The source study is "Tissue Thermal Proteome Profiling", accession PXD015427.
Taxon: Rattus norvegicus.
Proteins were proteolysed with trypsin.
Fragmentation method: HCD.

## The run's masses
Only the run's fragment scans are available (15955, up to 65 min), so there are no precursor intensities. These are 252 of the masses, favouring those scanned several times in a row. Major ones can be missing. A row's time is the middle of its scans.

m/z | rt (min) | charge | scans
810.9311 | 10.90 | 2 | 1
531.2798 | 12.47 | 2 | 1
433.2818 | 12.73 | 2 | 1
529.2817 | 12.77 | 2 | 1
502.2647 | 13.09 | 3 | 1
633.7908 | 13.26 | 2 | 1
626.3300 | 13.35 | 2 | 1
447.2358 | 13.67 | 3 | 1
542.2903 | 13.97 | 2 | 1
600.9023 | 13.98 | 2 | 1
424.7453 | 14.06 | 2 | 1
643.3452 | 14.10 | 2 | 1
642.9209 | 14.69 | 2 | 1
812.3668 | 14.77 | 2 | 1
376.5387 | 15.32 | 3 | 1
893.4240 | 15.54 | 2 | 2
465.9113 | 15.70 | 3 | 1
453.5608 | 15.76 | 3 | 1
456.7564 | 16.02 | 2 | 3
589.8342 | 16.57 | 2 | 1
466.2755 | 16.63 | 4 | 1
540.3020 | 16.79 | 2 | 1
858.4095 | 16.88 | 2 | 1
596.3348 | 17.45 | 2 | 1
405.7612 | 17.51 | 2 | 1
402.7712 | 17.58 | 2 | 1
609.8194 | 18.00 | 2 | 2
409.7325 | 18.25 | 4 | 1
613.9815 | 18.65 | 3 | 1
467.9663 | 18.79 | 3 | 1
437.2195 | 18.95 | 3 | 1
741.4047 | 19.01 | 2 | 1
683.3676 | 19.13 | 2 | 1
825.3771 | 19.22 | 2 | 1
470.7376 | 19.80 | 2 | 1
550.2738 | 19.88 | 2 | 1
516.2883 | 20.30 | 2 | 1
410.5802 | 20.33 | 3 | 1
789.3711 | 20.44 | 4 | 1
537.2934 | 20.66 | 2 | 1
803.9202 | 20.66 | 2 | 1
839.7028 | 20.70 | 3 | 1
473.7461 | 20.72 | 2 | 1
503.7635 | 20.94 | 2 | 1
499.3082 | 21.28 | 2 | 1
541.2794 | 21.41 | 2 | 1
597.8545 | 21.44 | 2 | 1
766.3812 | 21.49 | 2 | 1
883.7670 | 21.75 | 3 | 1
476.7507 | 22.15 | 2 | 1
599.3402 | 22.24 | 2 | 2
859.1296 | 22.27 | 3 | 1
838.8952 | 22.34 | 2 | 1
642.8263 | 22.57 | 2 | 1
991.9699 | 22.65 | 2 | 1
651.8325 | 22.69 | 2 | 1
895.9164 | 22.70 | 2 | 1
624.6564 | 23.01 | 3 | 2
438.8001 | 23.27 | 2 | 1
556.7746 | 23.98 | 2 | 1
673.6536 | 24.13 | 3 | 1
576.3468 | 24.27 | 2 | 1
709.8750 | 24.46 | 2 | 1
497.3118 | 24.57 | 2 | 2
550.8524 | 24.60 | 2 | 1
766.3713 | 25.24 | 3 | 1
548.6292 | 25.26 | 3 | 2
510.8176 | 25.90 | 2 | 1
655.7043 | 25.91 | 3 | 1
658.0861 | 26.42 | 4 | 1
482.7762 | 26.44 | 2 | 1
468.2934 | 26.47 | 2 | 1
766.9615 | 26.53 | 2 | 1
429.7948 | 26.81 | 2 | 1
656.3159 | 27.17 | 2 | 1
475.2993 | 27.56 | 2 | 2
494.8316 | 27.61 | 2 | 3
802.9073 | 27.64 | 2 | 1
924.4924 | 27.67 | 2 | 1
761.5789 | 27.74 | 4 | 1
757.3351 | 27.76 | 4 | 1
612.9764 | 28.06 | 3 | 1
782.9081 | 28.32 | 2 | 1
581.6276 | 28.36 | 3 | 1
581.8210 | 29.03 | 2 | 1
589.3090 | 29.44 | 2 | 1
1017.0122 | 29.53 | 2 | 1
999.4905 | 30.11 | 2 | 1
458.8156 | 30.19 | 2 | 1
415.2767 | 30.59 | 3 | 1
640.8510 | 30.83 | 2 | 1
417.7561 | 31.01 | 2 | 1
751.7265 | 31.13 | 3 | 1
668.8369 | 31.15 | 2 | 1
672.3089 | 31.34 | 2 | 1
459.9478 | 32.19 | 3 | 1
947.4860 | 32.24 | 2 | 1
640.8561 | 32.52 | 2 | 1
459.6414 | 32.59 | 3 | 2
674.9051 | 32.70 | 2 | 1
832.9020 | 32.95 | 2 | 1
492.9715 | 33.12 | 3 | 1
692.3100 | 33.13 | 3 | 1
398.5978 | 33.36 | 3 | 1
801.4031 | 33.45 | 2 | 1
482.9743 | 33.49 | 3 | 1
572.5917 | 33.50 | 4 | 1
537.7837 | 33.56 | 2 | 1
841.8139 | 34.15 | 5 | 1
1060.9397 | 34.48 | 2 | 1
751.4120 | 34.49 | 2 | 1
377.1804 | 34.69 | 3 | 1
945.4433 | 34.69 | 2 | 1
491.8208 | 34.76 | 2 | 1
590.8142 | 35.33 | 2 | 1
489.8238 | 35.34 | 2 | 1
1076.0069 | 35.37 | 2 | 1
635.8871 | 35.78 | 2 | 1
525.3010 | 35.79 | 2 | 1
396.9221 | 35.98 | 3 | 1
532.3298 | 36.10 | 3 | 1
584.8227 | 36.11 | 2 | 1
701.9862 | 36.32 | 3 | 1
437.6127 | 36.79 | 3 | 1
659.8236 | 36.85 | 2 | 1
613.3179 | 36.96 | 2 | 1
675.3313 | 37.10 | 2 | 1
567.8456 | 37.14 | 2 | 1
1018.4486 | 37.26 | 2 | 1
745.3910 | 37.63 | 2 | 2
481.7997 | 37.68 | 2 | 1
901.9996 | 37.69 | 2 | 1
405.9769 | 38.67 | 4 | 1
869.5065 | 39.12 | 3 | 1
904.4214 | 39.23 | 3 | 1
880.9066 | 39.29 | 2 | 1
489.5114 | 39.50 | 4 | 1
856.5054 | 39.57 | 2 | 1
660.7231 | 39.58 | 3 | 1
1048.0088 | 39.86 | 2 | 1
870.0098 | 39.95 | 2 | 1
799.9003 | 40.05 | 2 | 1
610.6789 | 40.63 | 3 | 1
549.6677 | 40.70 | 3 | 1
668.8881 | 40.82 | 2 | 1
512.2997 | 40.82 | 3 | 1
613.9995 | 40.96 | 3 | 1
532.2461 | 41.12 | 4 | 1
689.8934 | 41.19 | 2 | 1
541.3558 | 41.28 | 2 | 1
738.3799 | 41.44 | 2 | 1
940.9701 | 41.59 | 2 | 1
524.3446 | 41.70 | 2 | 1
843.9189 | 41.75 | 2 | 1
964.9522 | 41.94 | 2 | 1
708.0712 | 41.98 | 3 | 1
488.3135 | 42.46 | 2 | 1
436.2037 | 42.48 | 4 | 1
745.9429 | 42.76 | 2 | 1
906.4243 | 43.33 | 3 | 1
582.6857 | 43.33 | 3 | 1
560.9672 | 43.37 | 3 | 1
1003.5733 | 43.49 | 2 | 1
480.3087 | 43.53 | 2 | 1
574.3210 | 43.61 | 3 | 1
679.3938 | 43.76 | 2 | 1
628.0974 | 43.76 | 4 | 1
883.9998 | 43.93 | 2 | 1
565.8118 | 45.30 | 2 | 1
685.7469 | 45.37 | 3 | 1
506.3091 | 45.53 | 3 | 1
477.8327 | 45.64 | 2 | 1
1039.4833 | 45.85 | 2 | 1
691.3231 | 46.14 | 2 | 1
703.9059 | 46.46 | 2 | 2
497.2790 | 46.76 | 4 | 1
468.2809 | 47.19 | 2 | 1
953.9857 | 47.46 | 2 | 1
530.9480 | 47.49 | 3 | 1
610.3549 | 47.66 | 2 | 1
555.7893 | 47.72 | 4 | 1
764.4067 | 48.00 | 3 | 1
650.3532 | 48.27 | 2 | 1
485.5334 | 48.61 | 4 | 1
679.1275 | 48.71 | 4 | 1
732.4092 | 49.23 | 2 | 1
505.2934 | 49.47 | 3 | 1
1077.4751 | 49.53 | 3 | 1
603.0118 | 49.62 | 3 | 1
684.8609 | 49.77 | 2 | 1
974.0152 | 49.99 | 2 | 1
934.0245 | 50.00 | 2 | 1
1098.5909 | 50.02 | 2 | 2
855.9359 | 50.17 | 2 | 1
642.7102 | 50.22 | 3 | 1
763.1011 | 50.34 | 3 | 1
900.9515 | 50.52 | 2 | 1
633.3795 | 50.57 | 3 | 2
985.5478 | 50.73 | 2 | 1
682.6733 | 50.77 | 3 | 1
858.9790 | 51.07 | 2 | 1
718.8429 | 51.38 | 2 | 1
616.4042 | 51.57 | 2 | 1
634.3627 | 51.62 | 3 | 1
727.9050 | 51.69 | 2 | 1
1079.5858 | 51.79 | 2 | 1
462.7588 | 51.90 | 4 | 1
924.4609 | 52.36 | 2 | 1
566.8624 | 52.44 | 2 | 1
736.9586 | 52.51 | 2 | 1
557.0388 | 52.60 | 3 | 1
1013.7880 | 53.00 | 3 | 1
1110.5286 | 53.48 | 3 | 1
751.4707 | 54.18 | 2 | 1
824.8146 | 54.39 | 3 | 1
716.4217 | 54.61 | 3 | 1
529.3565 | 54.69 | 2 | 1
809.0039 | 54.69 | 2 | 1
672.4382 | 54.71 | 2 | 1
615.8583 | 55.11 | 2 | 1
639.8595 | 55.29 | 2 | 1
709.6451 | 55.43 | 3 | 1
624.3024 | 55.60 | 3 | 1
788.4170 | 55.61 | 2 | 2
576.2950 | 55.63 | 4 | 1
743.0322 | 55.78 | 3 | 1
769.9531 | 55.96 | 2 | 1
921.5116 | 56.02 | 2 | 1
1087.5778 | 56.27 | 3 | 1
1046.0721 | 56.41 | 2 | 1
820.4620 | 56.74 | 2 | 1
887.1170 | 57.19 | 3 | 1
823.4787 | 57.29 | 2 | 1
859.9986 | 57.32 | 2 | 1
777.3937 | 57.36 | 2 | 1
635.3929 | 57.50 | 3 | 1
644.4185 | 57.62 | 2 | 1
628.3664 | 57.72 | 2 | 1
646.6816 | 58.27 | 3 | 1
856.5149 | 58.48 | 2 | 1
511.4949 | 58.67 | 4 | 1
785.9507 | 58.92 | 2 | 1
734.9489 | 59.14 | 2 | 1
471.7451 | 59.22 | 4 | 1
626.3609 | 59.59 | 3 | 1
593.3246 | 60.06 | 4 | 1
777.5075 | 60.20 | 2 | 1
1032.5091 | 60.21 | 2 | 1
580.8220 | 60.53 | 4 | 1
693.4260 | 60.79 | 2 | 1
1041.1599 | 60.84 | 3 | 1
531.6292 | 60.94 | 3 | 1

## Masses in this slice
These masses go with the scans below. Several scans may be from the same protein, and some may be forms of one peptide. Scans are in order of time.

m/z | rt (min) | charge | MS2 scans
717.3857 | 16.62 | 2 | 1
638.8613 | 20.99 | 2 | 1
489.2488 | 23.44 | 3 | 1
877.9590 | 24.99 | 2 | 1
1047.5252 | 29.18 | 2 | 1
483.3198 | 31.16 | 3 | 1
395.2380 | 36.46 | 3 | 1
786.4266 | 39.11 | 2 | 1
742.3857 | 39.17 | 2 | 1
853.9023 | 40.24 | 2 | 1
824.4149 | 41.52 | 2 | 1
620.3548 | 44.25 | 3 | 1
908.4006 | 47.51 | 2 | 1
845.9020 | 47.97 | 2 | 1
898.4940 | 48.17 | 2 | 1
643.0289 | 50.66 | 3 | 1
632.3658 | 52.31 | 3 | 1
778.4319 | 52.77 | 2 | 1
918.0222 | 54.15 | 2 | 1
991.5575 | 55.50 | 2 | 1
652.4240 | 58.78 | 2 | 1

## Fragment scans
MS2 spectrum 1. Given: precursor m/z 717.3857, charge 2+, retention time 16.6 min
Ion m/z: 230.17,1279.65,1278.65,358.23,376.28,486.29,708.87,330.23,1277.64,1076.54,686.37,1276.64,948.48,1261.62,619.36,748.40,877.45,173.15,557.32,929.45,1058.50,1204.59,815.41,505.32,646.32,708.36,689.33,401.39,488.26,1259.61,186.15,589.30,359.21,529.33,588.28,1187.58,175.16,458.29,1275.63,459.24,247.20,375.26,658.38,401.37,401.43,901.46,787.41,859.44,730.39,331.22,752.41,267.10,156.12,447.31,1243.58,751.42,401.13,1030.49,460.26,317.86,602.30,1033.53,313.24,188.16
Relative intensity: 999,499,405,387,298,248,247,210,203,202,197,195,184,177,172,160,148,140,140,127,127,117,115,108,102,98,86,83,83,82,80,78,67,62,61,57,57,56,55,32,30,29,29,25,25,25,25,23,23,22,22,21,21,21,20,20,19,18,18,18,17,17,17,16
Fragment annotation:
ion	m/z
y1	376.28
y2	505.32
y3	619.36
y4	748.40
y5	877.45
y6	948.48
y7	1076.54
b1	358.23
b2	486.29
b3	557.32
b4	686.37
b5	815.41
b6	929.45
b7	1058.50
y4-H2O	730.39
y5-H2O	859.44
a1	330.23
a2	458.29
a3	529.33
a4	658.38
a5	787.41
p-NH3++	708.87
tag ion	230.17
Peptide call: [+229.1629]-QQAEENEK[+229.1629]
P(correct): 0.99
Runners-up: none
Source protein: Raftlin lipid raft linker 1 (Rftn1, A0ABK0M184)

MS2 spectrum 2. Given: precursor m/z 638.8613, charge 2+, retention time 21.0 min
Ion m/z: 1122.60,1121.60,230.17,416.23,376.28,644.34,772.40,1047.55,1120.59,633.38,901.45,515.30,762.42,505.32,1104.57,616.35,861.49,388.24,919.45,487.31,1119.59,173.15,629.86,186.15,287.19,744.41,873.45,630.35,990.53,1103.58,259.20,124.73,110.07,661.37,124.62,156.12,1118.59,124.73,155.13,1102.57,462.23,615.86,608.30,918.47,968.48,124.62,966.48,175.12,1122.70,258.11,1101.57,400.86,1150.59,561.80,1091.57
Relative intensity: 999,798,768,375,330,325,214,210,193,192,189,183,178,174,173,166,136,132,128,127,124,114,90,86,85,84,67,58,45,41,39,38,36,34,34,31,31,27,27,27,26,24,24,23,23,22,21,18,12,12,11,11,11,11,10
Fragment annotation:
ion	m/z
y1	376.28
y2	505.32
y3	633.38
y4	762.42
y5	861.49
y6	990.53
b1	287.19
b2	416.23
b3	515.30
b4	644.34
b5	772.40
b6	901.45
y3-NH3	616.35
y4-H2O	744.41
a1	259.20
a2	388.24
a3	487.31
a6	873.45
p-H2O++	629.86
p-NH3++	630.35
EQ internal	258.11
tag ion	230.17
Peptide call: [+229.1629]-GEVEQEK[+229.1629]
P(correct): 0.99
Runners-up: none
Source protein: Plasma membrane calcium-transporting ATPase 4 (Atp2b4, Q64542)

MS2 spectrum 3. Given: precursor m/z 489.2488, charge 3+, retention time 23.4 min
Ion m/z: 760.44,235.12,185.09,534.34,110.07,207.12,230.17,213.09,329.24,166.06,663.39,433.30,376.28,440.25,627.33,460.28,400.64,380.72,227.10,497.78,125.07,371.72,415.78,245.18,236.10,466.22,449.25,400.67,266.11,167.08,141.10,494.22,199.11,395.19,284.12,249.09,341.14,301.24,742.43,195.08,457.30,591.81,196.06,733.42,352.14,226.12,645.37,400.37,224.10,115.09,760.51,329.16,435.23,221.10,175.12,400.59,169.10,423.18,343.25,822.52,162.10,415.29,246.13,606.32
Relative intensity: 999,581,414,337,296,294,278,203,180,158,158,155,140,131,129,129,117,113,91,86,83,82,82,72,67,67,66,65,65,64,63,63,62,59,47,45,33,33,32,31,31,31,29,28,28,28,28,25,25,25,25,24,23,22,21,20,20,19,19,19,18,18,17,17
Fragment annotation:
ion	m/z
y1	376.28
y2	433.30
y3	534.34
y4	663.39
y5	760.44
y5++	380.72
y6++	449.25
y7++	497.78
y9++	591.81
y10++	627.33
b2	213.09
b3	284.12
b4	341.14
y4-H2O	645.37
y5-H2O	742.43
y5-H2O++	371.72
y6-H2O++	440.25
b2-H2O	195.08
b3-H2O	266.11
a2	185.09
PA-CO internal	141.10
PA internal	169.10
PE-CO internal	199.11
PH-CO internal	207.12
PAG internal	226.12
PE internal	227.10
PH internal	235.12
GMPH internal	423.18
imm H	110.07
tag ion	230.17
Peptide call: DPAGMPHPETGK[+229.1629]
P(correct): 0.99
Runners-up: none
Source protein: Bifunctional 3'-phosphoadenosine 5'-phosphosulfate synthase 1 (Papss1, A0A0G2K0L0)

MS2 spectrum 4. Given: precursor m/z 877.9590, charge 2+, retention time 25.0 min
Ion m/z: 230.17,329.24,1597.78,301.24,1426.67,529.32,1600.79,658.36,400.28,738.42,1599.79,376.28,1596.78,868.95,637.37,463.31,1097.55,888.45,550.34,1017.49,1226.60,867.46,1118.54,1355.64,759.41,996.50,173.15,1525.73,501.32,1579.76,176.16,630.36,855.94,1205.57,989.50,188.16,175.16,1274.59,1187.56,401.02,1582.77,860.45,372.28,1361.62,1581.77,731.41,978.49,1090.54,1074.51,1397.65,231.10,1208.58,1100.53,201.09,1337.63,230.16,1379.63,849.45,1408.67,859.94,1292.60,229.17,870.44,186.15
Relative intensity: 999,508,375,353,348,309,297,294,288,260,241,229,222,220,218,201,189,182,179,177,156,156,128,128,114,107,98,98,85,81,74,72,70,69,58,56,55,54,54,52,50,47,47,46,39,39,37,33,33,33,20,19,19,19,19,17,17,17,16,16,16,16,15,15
Fragment annotation:
ion	m/z
y1	376.28
y2	463.31
y3	550.34
y4	637.37
y5	738.42
y6	867.46
y7	996.50
y8	1097.55
y9	1226.60
y10	1355.64
y11	1426.67
b1	329.24
b2	400.28
b3	529.32
b4	658.36
b5	759.41
b6	888.45
b7	1017.49
b8	1118.54
b9	1205.57
b10	1292.60
b11	1379.63
y6-H2O	849.45
y7-H2O	978.49
y9-H2O	1208.58
y10-H2O	1337.63
y11-H2O	1408.67
b6-H2O	870.44
b8-H2O	1100.53
b9-H2O	1187.56
b10-H2O	1274.59
b11-H2O	1361.62
a1	301.24
a2	372.28
a3	501.32
a4	630.36
a5	731.41
a6	860.45
a7	989.50
a8	1090.54
p-H2O++	868.95
AE internal	201.09
ET internal	231.10
tag ion	230.17
Peptide call: [+229.1629]-VAEETEETSSSK[+229.1629]
P(correct): 0.99
Runners-up: none
Source protein: Craniofacial development protein 1 (Cfdp1, Q75UQ2)

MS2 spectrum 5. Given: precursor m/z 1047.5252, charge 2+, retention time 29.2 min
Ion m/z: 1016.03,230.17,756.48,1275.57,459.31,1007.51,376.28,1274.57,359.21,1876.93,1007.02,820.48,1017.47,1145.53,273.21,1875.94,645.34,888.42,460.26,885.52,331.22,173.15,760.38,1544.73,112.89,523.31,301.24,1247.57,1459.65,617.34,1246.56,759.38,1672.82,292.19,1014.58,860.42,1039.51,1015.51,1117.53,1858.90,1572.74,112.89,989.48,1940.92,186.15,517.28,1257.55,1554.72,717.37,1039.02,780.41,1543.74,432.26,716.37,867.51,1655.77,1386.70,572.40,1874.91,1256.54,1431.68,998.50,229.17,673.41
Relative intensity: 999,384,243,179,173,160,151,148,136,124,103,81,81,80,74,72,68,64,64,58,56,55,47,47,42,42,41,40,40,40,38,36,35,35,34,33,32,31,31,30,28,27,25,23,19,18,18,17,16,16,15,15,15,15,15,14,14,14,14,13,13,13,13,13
Fragment annotation:
ion	m/z
y1	376.28
y2	523.31
y5	820.48
b1	359.21
b2	460.26
b3	517.28
b4	645.34
b5	759.38
b6	888.42
b7	1017.47
b8	1145.53
b9	1274.57
y2-CH4SO	459.31
y3-CH4SO	572.40
y5-CH4SO	756.48
y6-CH4SO	885.52
b9-NH3	1257.55
b12-NH3	1554.72
a1	331.22
a2	432.26
a4	617.34
a8	1117.53
p-NH3++	1039.02
tag ion	230.17
b9 isotope	1275.57
Peptide call: [+229.1629]-ETGQNEEQEPSIM[+15.9949]K[+229.1629]
P(correct): 0.99
Runners-up: none
Source protein: Sterile alpha motif domain containing 9 like (Samd9l, A0A8I6AKY8)

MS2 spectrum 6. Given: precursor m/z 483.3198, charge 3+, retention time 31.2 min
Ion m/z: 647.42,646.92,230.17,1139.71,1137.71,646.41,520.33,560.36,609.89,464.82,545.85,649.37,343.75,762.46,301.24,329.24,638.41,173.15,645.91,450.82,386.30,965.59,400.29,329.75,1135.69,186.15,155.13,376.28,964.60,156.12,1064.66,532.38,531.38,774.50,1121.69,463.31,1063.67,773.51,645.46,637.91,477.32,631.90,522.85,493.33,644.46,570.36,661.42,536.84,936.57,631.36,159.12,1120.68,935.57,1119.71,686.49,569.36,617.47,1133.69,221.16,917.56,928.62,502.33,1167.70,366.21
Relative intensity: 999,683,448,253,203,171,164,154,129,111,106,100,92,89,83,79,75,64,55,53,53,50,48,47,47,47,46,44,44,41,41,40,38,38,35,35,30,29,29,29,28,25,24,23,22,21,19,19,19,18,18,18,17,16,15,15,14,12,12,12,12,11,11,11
Fragment annotation:
ion	m/z
y1	376.28
y2	463.31
y3	520.33
y4	649.37
y5	762.46
y6	1119.71
y6++	560.36
b1	329.24
b2	686.49
b2++	343.75
b3++	400.29
b4	928.62
b4++	464.82
b5++	493.33
b6++	536.84
y4-H2O	631.36
a1	301.24
p-H2O+++	477.32
tag ion	230.17
Peptide call: [+229.1629]-VK[+229.1629]LEGSK[+229.1629]
P(correct): 0.99
Runners-up: none
Source protein: Protein RCC2 (Rcc2, F1LVV4)

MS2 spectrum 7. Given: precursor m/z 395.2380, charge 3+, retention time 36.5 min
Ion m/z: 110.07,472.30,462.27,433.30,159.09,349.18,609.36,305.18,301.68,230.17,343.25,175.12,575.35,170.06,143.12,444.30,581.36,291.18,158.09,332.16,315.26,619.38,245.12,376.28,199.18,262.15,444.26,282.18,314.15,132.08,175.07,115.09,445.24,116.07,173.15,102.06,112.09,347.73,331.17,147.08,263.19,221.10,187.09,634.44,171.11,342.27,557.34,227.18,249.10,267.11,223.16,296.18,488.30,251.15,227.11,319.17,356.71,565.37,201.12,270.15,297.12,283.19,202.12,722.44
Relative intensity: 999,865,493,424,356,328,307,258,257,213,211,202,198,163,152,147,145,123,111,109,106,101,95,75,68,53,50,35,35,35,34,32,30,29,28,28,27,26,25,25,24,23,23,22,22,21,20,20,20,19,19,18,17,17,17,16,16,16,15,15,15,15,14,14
Fragment annotation:
ion	m/z
y1	175.12
y2	262.15
y3	349.18
y4	462.27
y5	575.35
y6++	356.71
b1	343.25
b2	472.30
b3	609.36
b3++	305.18
b4	722.44
y1-NH3	158.09
y2-NH3	245.12
y3-H2O	331.17
y3-NH3	332.16
y4-H2O	444.26
y4-NH3	445.24
y5-H2O	557.34
b3-H2O++	296.18
a1	315.26
a2	444.30
a3	581.36
SS-CO internal	147.08
SS internal	175.07
LI-CO internal	199.18
IS internal	201.12
HL-CO internal	223.16
LI internal	227.18
EH-H2O internal	249.10
HL internal	251.15
EH internal	267.11
imm E	102.06
imm H	110.07
imm R-NH3	112.09
tag ion	230.17
Peptide call: [+229.1629]-IEHLISSR
P(correct): 0.99
Runners-up: none
Source protein: Rho GTPase-activating protein 35 (Arhgap35, P81128)

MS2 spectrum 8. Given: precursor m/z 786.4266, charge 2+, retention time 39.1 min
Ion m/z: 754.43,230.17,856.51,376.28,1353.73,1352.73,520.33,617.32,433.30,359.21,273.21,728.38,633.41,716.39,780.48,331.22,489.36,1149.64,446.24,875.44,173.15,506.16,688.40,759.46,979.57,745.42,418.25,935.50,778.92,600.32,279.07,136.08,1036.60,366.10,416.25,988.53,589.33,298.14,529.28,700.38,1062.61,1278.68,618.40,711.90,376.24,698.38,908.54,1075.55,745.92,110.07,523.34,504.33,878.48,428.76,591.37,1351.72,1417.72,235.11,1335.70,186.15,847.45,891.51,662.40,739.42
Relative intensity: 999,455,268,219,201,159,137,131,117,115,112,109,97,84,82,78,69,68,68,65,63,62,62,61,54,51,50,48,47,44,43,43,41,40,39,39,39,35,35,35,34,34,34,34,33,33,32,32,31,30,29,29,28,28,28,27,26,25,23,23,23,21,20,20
Fragment annotation:
ion	m/z
y1	376.28
y2	433.30
y3	520.33
y4	633.41
y5	780.48
y6	908.54
y7	979.57
b1	359.21
b2	446.24
y6-NH3	891.51
y8-CH4SO	1062.61
y9-CH4SO	1149.64
b3-CH4SO	529.28
b4-CH4SO	600.32
b5-CH4SO	728.38
b6-CH4SO	875.44
b7-CH4SO	988.53
a1	331.22
a2	418.25
p-CH4SO++	754.43
tag ion	230.17
Peptide call: [+229.1629]-ESM[+15.9949]AQFLSGK[+229.1629]
P(correct): 0.99
Runners-up: none
Source protein: Sterile alpha motif domain containing 9 like (Samd9l, A0A8I6AKY8)
Apparently also in the isolation window: [+229.1629]-WNSVPPASAGK[+229.1629] (2+, m/z 786.45): y3 504.33, y4 591.37, b3 617.32, y5 662.40, b4 716.39, y6 759.46, y7 856.51

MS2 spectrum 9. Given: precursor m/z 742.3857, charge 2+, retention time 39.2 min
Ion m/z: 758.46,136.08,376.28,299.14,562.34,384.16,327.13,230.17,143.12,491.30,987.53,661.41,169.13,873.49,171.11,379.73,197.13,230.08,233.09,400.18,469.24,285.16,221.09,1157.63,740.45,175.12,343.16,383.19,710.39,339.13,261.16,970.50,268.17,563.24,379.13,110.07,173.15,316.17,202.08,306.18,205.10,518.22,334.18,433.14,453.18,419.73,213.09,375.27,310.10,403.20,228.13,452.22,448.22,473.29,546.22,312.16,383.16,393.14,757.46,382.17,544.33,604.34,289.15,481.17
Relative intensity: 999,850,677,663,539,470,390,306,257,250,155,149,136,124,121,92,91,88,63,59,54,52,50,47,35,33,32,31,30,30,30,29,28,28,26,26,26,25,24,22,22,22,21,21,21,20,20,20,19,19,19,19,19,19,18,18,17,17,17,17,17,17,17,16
Fragment annotation:
ion	m/z
y1	376.28
y2	491.30
y3	562.34
y4	661.41
y5	758.46
y5++	379.73
y6	873.49
y7	987.53
y9	1157.63
b2	327.13
b3	384.16
y2-H2O	473.29
y3-H2O	544.33
y5-H2O	740.45
y7-NH3	970.50
a2	299.14
GI-CO internal	143.12
PV-CO internal	169.13
GI internal	171.11
PV internal	197.13
ND-CO internal	202.08
DP internal	213.09
YG internal	221.09
IN internal	228.13
ND internal	230.08
PVA internal	268.17
GIN internal	285.16
DPV internal	312.16
YGI internal	334.18
IND internal	343.16
DPVA internal	383.19
GIND internal	400.18
YGIN internal	448.22
imm Y	136.08
tag ion	230.17
Peptide call: YYGINDPVADK[+229.1629]
P(correct): 0.99
Runners-up: none
Source protein: Pre-mRNA-splicing factor RBM22 (Rbm22, Q4V7D7)

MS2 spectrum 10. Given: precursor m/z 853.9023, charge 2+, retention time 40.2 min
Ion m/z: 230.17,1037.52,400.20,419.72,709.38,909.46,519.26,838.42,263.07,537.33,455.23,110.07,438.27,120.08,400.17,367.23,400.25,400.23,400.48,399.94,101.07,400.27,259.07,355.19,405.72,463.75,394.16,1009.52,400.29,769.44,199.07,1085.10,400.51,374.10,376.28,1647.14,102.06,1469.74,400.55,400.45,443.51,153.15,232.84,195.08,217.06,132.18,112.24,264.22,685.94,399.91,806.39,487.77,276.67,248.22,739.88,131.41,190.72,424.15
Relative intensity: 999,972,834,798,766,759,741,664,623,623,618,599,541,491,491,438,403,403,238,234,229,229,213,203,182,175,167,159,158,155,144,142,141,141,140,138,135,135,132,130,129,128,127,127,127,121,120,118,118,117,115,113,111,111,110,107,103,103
Fragment annotation:
ion	m/z
y3	394.16
b1	367.23
b2	438.27
b3	537.33
b5	709.38
b6	838.42
b6++	419.72
b7	909.46
b7++	455.23
b8	1037.52
b8++	519.26
a8	1009.52
M[+15.9949]D internal	263.07
FEM[+15.9949] internal	424.15
imm Q	101.07
imm E	102.06
imm H	110.07
imm F	120.08
tag ion	230.17
Peptide call: [+229.1629]-HAVGDEAQFEM[+15.9949]DI
P(correct): 0.98
Runners-up: none
Source protein: Eukaryotic translation initiation factor 4E binding protein 2 (Eif4ebp2, A0A0G2K113)

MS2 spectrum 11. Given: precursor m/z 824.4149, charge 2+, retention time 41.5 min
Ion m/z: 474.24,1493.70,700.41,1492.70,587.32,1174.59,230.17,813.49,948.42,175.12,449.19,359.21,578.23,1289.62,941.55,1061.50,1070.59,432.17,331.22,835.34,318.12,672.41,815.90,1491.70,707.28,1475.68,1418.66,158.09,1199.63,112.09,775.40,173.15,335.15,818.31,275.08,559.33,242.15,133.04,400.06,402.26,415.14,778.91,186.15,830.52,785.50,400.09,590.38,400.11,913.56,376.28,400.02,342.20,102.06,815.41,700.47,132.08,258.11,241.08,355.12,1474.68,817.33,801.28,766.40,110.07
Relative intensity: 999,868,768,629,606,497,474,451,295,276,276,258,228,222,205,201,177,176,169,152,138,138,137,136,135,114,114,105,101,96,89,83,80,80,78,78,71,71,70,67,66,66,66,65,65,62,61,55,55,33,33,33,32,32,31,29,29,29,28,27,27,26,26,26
Fragment annotation:
ion	m/z
y1	175.12
y2	335.15
y3	449.19
y4	578.23
y5	707.28
y6	835.34
y7	948.42
y8	1061.50
y9	1174.59
y10	1289.62
b1	359.21
b2	474.24
b3	587.32
b4	700.41
b5	813.49
b6	941.55
b7	1070.59
b8	1199.63
y1-NH3	158.09
y2-NH3	318.12
y3-NH3	432.17
y6-H2O	817.33
y6-NH3	818.31
a1	331.22
a3	559.33
a4	672.41
a5	785.50
a6	913.56
p-H2O++	815.41
p-NH3++	815.90
LQ internal	242.15
QE internal	258.11
NC[+57.0215] internal	275.08
DLL internal	342.20
imm E	102.06
imm R-NH3	112.09
imm C(cam)	133.04
tag ion	230.17
Peptide call: [+229.1629]-EDLLLQEENC[+57.0215]R
P(correct): 0.99
Runners-up: none
Source protein: Sterile alpha motif domain containing 9 like (Samd9l, A0A8I6AKY8)

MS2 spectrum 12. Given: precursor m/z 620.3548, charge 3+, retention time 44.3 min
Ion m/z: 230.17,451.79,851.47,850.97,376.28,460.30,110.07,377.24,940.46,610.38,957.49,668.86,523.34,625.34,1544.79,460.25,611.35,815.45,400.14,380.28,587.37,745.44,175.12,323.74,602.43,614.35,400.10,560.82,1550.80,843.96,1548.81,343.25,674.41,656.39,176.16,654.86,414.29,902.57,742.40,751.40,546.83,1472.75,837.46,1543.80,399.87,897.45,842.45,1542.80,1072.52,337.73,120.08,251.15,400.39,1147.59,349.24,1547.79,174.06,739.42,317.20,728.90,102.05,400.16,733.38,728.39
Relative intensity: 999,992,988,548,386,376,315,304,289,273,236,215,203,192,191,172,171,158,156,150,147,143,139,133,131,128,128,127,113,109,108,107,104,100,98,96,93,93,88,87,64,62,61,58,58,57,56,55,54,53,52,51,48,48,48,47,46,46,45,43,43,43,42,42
Fragment annotation:
ion	m/z
y1	376.28
y2	523.34
y3	610.38
y4	739.42
y5	957.49
y6	1072.52
b1	317.20
b2++	337.73
b4	902.57
b4++	451.79
b5++	560.82
b6++	625.34
b7++	668.86
b8++	742.40
y5-NH3	940.46
b8-H2O++	733.38
p-H2O+++	614.35
imm E	102.05
imm F	120.08
tag ion	230.17
Peptide call: [+229.1629]-SK[+229.1629]LDW[+31.9898]ESFK[+229.1629]
P(correct): 0.90
Runners-up: none
Source protein: Craniofacial development protein 1 (Cfdp1, Q75UQ2)

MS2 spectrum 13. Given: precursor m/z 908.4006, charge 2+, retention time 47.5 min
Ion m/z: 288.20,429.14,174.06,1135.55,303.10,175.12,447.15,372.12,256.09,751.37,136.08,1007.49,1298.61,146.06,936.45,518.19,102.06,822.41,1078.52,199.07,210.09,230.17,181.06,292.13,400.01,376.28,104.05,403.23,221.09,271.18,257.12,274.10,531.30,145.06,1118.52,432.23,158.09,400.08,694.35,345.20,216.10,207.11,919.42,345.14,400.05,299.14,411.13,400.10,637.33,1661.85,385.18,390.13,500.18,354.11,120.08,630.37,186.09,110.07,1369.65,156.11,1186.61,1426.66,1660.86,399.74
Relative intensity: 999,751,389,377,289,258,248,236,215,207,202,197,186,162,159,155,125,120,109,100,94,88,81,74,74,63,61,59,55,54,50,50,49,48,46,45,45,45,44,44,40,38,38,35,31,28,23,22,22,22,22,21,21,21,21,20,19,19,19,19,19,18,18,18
Fragment annotation:
ion	m/z
y1	175.12
y2	288.20
y3	403.23
y5	637.33
y6	694.35
y7	751.37
y8	822.41
y9	936.45
y10	1007.49
y11	1078.52
y12	1135.55
y13	1298.61
y14	1369.65
y15	1426.66
b1	174.06
b2	303.10
b3	390.13
b4	447.15
b5	518.19
y1-NH3	158.09
y2-NH3	271.18
y9-NH3	919.42
y12-NH3	1118.52
b3-H2O	372.12
b4-H2O	429.14
b5-H2O	500.18
a1	146.06
SG internal	145.06
AN internal	186.09
SGA internal	216.10
YG internal	221.09
ESG-H2O internal	256.09
AAN internal	257.12
ESG internal	274.10
GAY internal	292.13
ESGA internal	345.14
imm E	102.06
imm M	104.05
imm F	120.08
imm Y	136.08
Peptide call: [+42.0106]-MESGAYGAANAGGSFDLR
P(correct): 0.99
Runners-up: none
Source protein: Synaptogyrin-2 (Syngr2, O54980)

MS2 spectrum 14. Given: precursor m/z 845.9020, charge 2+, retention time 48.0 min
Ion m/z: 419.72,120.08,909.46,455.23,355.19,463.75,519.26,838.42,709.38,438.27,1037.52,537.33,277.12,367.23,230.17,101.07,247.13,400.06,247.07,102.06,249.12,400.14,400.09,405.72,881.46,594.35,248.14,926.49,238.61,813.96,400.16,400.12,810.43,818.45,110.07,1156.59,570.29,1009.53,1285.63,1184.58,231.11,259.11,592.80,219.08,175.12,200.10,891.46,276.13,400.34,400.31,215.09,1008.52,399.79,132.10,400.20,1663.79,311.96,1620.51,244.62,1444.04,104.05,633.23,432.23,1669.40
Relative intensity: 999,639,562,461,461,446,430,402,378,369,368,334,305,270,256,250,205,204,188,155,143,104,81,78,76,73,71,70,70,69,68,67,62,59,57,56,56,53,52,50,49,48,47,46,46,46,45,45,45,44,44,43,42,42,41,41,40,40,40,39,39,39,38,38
Compared with scan 10, this peptide measures about 16.00 Da lighter. Shared peaks include scan 10's b3, b5, b6, b6++, b7, b7++, b8 and b8++.
Fragment annotation:
ion	m/z
y1	132.10
y2	247.13
b1	367.23
b2	438.27
b3	537.33
b4	594.35
b5	709.38
b6	838.42
b6++	419.72
b7	909.46
b7++	455.23
b8	1037.52
b8++	519.26
b9	1184.58
b9++	592.80
b7-H2O	891.46
a6	810.43
a7	881.46
a8	1009.53
AQ internal	200.10
MD-CO internal	219.08
MD internal	247.07
QF-CO internal	248.14
FE-CO internal	249.12
FE-H2O internal	259.11
QF internal	276.13
FE internal	277.12
imm Q	101.07
imm E	102.06
imm M	104.05
imm H	110.07
imm F	120.08
tag ion	230.17
Peptide call: [+229.1629]-HAVGDEAQFEMDI
P(correct): 0.99
Runners-up: none
Source protein: Eukaryotic translation initiation factor 4E binding protein 2 (Eif4ebp2, A0A0G2K113)

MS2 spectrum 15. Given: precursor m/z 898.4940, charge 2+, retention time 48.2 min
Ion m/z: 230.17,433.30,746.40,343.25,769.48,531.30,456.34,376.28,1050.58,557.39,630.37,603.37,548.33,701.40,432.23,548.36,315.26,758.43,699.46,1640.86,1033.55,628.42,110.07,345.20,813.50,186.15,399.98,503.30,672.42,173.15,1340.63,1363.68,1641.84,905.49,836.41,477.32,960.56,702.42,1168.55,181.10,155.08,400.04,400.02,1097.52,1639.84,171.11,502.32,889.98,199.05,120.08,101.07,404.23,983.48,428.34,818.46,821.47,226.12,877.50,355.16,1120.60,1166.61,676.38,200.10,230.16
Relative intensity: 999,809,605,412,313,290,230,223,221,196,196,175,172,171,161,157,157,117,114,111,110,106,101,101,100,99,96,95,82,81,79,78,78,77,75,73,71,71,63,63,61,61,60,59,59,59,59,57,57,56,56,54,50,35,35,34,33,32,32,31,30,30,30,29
Fragment annotation:
ion	m/z
y1	376.28
y2	433.30
y3	548.33
y4	676.38
y5	836.41
y6	983.48
y7	1097.52
y8	1168.55
y10	1340.63
b1	343.25
b2	456.34
b3	557.39
b4	628.42
b5	699.46
b6	813.50
b7	960.56
b8	1120.60
b10	1363.68
y3-NH3	531.30
a1	315.26
a2	428.34
p-NH3++	889.98
imm Q	101.07
imm F	120.08
tag ion	230.17
Peptide call: [+229.1629]-LITAANFC[+57.0215]QN[+0.9840]GK[+229.1629]
P(correct): 0.99
Runners-up: none
Source protein: WD repeat-containing protein 44 (Wdr44, Q9R037)

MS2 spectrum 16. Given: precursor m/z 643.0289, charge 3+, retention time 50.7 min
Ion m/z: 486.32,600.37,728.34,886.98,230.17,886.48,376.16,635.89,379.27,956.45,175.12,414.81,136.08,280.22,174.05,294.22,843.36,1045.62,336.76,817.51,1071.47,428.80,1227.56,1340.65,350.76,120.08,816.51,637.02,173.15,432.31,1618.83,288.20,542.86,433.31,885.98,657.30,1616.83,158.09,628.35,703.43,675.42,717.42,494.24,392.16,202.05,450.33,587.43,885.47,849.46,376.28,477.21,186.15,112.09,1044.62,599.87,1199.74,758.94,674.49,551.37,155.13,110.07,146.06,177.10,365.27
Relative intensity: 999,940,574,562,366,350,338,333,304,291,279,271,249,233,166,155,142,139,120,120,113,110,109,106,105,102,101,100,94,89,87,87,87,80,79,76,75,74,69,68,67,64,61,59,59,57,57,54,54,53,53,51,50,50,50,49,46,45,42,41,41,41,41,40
Fragment annotation:
ion	m/z
y1	175.12
y3	494.24
y4	657.30
y5	728.34
y6	843.36
y7	956.45
y8	1071.47
y10	1227.56
y11	1340.65
b1	587.43
b1++	294.22
b2++	350.76
b3++	379.27
b4++	428.80
b5++	486.32
b6++	542.86
b7	1199.74
b7++	600.37
b8++	635.89
b9++	717.42
y1-NH3	158.09
y2-NH3	376.16
y3-NH3	477.21
b10-H2O++	758.94
p-H2O+++	637.02
imm R-NH3	112.09
imm Y	136.08
tag ion	230.17
Peptide call: [+229.1629]-K[+229.1629]LGVDLDAYTW[+31.9898]R
P(correct): 0.90
Runners-up: none
Source protein: Trifunctional purine biosynthetic protein adenosine-3 (Gart, A6JLG8)

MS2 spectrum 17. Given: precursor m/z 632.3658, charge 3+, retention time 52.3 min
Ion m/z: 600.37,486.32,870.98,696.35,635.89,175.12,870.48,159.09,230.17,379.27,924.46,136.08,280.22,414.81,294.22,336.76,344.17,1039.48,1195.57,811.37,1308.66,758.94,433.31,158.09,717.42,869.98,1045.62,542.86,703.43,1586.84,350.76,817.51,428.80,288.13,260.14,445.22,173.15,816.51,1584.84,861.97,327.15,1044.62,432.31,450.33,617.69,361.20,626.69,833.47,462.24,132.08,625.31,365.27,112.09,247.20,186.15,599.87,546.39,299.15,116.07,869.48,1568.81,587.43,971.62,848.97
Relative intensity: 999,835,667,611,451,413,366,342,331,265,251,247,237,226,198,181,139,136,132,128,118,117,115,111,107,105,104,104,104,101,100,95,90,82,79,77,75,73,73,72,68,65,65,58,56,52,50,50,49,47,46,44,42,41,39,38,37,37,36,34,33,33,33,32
Compared with scan 16, this peptide measures about 31.99 Da lighter. Shared peaks include scan 16's b3++, b4++, b5++, b6++, b7++, b8++, b9++ and y1. Shifted by that mass: that scan's y3 to 462.24, y4 to 625.31, y5 to 696.35, y6 to 811.37, y7 to 924.46.
Fragment annotation:
ion	m/z
y1	175.12
y2	361.20
y3	462.24
y4	625.31
y5	696.35
y6	811.37
y7	924.46
y8	1039.48
y10	1195.57
y11	1308.66
b1	587.43
b1++	294.22
b2++	350.76
b3++	379.27
b4++	428.80
b5	971.62
b5++	486.32
b6++	542.86
b7++	600.37
b8++	635.89
b9++	717.42
y1-NH3	158.09
y2-NH3	344.17
y3-NH3	445.22
b10-H2O++	758.94
p-NH3+++	626.69
TW-CO internal	260.14
TW internal	288.13
imm R-NH3	112.09
imm Y	136.08
imm W	159.09
tag ion	230.17
Peptide call: [+229.1629]-K[+229.1629]LGVDLDAYTWR
P(correct): 0.99
Runners-up: none
Source protein: Trifunctional purine biosynthetic protein adenosine-3 (Gart, A6JLG8)

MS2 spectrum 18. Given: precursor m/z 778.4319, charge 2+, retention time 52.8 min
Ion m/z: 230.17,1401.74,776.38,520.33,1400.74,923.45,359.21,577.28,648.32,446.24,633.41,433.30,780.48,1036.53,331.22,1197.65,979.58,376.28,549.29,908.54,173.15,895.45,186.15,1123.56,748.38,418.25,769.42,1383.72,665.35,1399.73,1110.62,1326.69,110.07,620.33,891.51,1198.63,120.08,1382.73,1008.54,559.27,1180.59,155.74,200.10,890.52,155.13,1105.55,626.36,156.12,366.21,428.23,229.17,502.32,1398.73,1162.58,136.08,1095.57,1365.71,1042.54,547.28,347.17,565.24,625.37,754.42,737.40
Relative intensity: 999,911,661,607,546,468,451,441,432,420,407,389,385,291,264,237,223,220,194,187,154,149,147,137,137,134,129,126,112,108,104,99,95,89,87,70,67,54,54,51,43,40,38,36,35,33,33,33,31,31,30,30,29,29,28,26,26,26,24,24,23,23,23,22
Compared with scan 8, the neutral mass is about 15.99 Da lighter. The peaks in common include that scan's b2, y1, y2, y3, y4, y5, y6 and y7.
Fragment annotation:
ion	m/z
y1	376.28
y2	433.30
y3	520.33
y4	633.41
y5	780.48
y6	908.54
y7	979.58
y8	1110.62
y9	1197.65
b1	359.21
b2	446.24
b3	577.28
b4	648.32
b5	776.38
b6	923.45
b7	1036.53
b8	1123.56
b9	1180.59
y3-H2O	502.32
y6-H2O	890.52
y6-NH3	891.51
b2-H2O	428.23
b3-H2O	559.27
b8-H2O	1105.55
b9-H2O	1162.58
a1	331.22
a2	418.25
a3	549.29
a4	620.33
a5	748.38
a6	895.45
a7	1008.54
a8	1095.57
p-H2O++	769.42
AQ internal	200.10
AQF internal	347.17
imm F	120.08
tag ion	230.17
Peptide call: [+229.1629]-ESMAQFLSGK[+229.1629]
P(correct): 0.99
Runners-up: none
Source protein: Sterile alpha motif domain containing 9 like (Samd9l, A0A8I6AKY8)

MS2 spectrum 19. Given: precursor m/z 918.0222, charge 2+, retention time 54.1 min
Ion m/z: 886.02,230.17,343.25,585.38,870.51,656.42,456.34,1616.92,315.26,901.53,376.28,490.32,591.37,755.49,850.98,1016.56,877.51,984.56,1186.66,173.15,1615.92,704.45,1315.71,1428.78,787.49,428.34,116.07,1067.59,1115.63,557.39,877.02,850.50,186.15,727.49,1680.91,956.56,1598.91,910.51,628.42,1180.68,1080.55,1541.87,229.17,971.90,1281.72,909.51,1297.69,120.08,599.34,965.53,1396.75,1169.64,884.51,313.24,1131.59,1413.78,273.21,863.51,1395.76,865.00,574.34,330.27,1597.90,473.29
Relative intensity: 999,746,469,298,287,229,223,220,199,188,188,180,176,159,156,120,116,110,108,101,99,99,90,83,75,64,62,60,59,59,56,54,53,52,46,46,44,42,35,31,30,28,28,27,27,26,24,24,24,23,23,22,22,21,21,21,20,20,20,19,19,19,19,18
Fragment annotation:
ion	m/z
y1	376.28
y2	490.32
y3	591.37
y4	704.45
y6	965.53
y7	1080.55
b1	343.25
b2	456.34
b3	585.38
b4	656.42
b5	755.49
b6	870.51
b7	984.56
b8	1131.59
y2-NH3	473.29
y3-NH3	574.34
y5-CH4SO	787.49
y6-CH4SO	901.53
y7-CH4SO	1016.56
y8-CH4SO	1115.63
y9-CH4SO	1186.66
y10-CH4SO	1315.71
y11-CH4SO	1428.78
b8-CH4SO	1067.59
b9-CH4SO	1180.68
b10-CH4SO	1281.72
b11-CH4SO	1395.76
a1	315.26
a2	428.34
a3	557.39
a4	628.42
a5	727.49
a7	956.56
p-CH4SO++	886.02
p-NH3++	909.51
tag ion	230.17
b11-CH4SO isotope	1396.75
Peptide call: [+229.1629]-LIEAVDNM[+15.9949]LTNK[+229.1629]
P(correct): 0.99
Runners-up: none
Source protein: EH-domain containing 4 (Ehd4, Q8R3Z7)

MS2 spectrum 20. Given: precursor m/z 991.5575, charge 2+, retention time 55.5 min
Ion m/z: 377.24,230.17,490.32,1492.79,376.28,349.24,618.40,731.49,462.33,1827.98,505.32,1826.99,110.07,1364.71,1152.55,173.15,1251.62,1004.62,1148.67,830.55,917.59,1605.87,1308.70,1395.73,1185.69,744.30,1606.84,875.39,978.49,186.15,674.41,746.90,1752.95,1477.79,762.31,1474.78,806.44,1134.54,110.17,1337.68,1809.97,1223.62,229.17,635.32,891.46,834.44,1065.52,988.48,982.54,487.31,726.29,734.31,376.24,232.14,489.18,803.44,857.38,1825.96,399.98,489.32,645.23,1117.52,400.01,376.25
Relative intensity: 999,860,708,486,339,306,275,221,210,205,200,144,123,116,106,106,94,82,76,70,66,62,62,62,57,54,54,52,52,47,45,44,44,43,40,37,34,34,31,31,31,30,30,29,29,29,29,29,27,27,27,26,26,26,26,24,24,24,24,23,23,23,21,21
Fragment annotation:
ion	m/z
y1	376.28
y2	505.32
y3	618.40
y4	731.49
y5	830.55
y6	917.59
y7	1004.62
y9	1148.67
y10	1308.70
y11	1395.73
y12	1492.79
y12++	746.90
y13	1605.87
y13++	803.44
b1	377.24
b2	490.32
b4	674.41
b5	834.44
b6	891.46
b7	978.49
b8	1065.52
b9	1152.55
b10	1251.62
b11	1364.71
b12	1477.79
b13	1606.84
y2-H2O	487.31
y12-H2O	1474.78
b9-H2O	1134.54
a1	349.24
a2	462.33
a5	806.44
a10	1223.62
p-H2O++	982.54
PSC[+57.0215]GS internal	489.18
tag ion	230.17
Peptide call: [+229.1629]-FLPSC[+57.0215]GSSSVILEK[+229.1629]
P(correct): 0.99
Runners-up: none
Source protein: Sterile alpha motif domain containing 9 like (Samd9l, A0A8I6AKY8)

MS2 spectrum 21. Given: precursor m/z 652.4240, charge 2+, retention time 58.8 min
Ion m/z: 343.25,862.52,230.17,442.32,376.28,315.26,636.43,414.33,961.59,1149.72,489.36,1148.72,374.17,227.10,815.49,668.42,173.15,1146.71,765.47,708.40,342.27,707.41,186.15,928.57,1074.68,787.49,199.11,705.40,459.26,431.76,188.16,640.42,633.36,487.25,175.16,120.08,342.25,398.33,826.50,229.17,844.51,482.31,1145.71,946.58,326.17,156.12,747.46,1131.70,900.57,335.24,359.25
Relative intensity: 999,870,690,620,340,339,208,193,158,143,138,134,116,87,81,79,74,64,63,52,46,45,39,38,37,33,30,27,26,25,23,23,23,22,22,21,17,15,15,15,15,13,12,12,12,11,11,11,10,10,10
Fragment annotation:
ion	m/z
y1	376.28
y2	489.36
y3	636.43
y4	765.47
y5	862.52
y5++	431.76
y6	961.59
b1	343.25
b2	442.32
b4	668.42
b5	815.49
b6	928.57
y1-NH3	359.25
y4-H2O	747.46
y5-H2O	844.51
a1	315.26
a2	414.33
a4	640.42
a5	787.49
a6	900.57
PE-CO internal	199.11
PE internal	227.10
VPE internal	326.17
PEF internal	374.17
PEFI internal	487.25
imm F	120.08
tag ion	230.17
Peptide call: [+229.1629]-LVPEFIK[+229.1629]
P(correct): 0.99
Runners-up: none
Source protein: Raftlin lipid raft linker 1 (Rftn1, A0ABK0M184)

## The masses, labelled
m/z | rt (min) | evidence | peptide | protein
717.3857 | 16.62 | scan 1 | [+229.1629]-QQAEENEK[+229.1629] | Rftn1
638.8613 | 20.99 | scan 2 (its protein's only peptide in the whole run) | [+229.1629]-GEVEQEK[+229.1629] | Atp2b4 (rests on one peptide)
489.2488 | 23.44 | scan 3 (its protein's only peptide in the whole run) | DPAGMPHPETGK[+229.1629] | Papss1 (rests on one peptide)
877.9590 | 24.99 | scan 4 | [+229.1629]-VAEETEETSSSK[+229.1629] | Cfdp1
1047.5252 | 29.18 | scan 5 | [+229.1629]-ETGQNEEQEPSIM[+15.9949]K[+229.1629] | Samd9l
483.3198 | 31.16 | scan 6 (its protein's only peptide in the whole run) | [+229.1629]-VK[+229.1629]LEGSK[+229.1629] | Rcc2 (rests on one peptide)
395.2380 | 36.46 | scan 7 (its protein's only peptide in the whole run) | [+229.1629]-IEHLISSR | Arhgap35 (rests on one peptide)
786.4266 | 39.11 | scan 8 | [+229.1629]-ESM[+15.9949]AQFLSGK[+229.1629] | Samd9l
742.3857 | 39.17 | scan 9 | YYGINDPVADK[+229.1629] | Rbm22
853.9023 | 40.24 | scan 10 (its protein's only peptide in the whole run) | [+229.1629]-HAVGDEAQFEM[+15.9949]DI | Eif4ebp2 (rests on one peptide)
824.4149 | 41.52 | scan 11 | [+229.1629]-EDLLLQEENC[+57.0215]R | Samd9l
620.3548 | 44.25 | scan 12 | [+229.1629]-SK[+229.1629]LDW[+31.9898]ESFK[+229.1629] | Cfdp1
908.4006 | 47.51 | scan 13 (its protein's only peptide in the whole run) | [+42.0106]-MESGAYGAANAGGSFDLR | Syngr2 (rests on one peptide)
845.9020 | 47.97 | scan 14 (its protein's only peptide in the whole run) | [+229.1629]-HAVGDEAQFEMDI | Eif4ebp2 (rests on one peptide)
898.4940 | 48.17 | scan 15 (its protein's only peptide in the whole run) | [+229.1629]-LITAANFC[+57.0215]QN[+0.9840]GK[+229.1629] | Wdr44 (rests on one peptide)
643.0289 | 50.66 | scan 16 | [+229.1629]-K[+229.1629]LGVDLDAYTW[+31.9898]R | Gart
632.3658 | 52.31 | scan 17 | [+229.1629]-K[+229.1629]LGVDLDAYTWR | Gart
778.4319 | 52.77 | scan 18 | [+229.1629]-ESMAQFLSGK[+229.1629] | Samd9l
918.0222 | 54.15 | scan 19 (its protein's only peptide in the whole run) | [+229.1629]-LIEAVDNM[+15.9949]LTNK[+229.1629] | Ehd4 (rests on one peptide)
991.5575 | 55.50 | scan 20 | [+229.1629]-FLPSC[+57.0215]GSSSVILEK[+229.1629] | Samd9l
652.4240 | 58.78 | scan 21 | [+229.1629]-LVPEFIK[+229.1629] | Rftn1

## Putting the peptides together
- Scans 1 and 21: 2 peptides of Raftlin lipid raft linker 1 (Rftn1, A0ABK0M184). These scans cover residues 154-160 and 488-495 of its 568 residues.
- Scans 4 and 12: 2 peptides of Craniofacial development protein 1 (Cfdp1, Q75UQ2). These scans cover residues 131-142 and 240-248 of its 295 residues.
- Scans 5, 8, 11, 18 and 20: 4 peptides of Sterile alpha motif domain containing 9 like (Samd9l, A0A8I6AKY8). These scans cover residues 121-134, 624-637, 1216-1225 and 1305-1315 of its 1574 residues.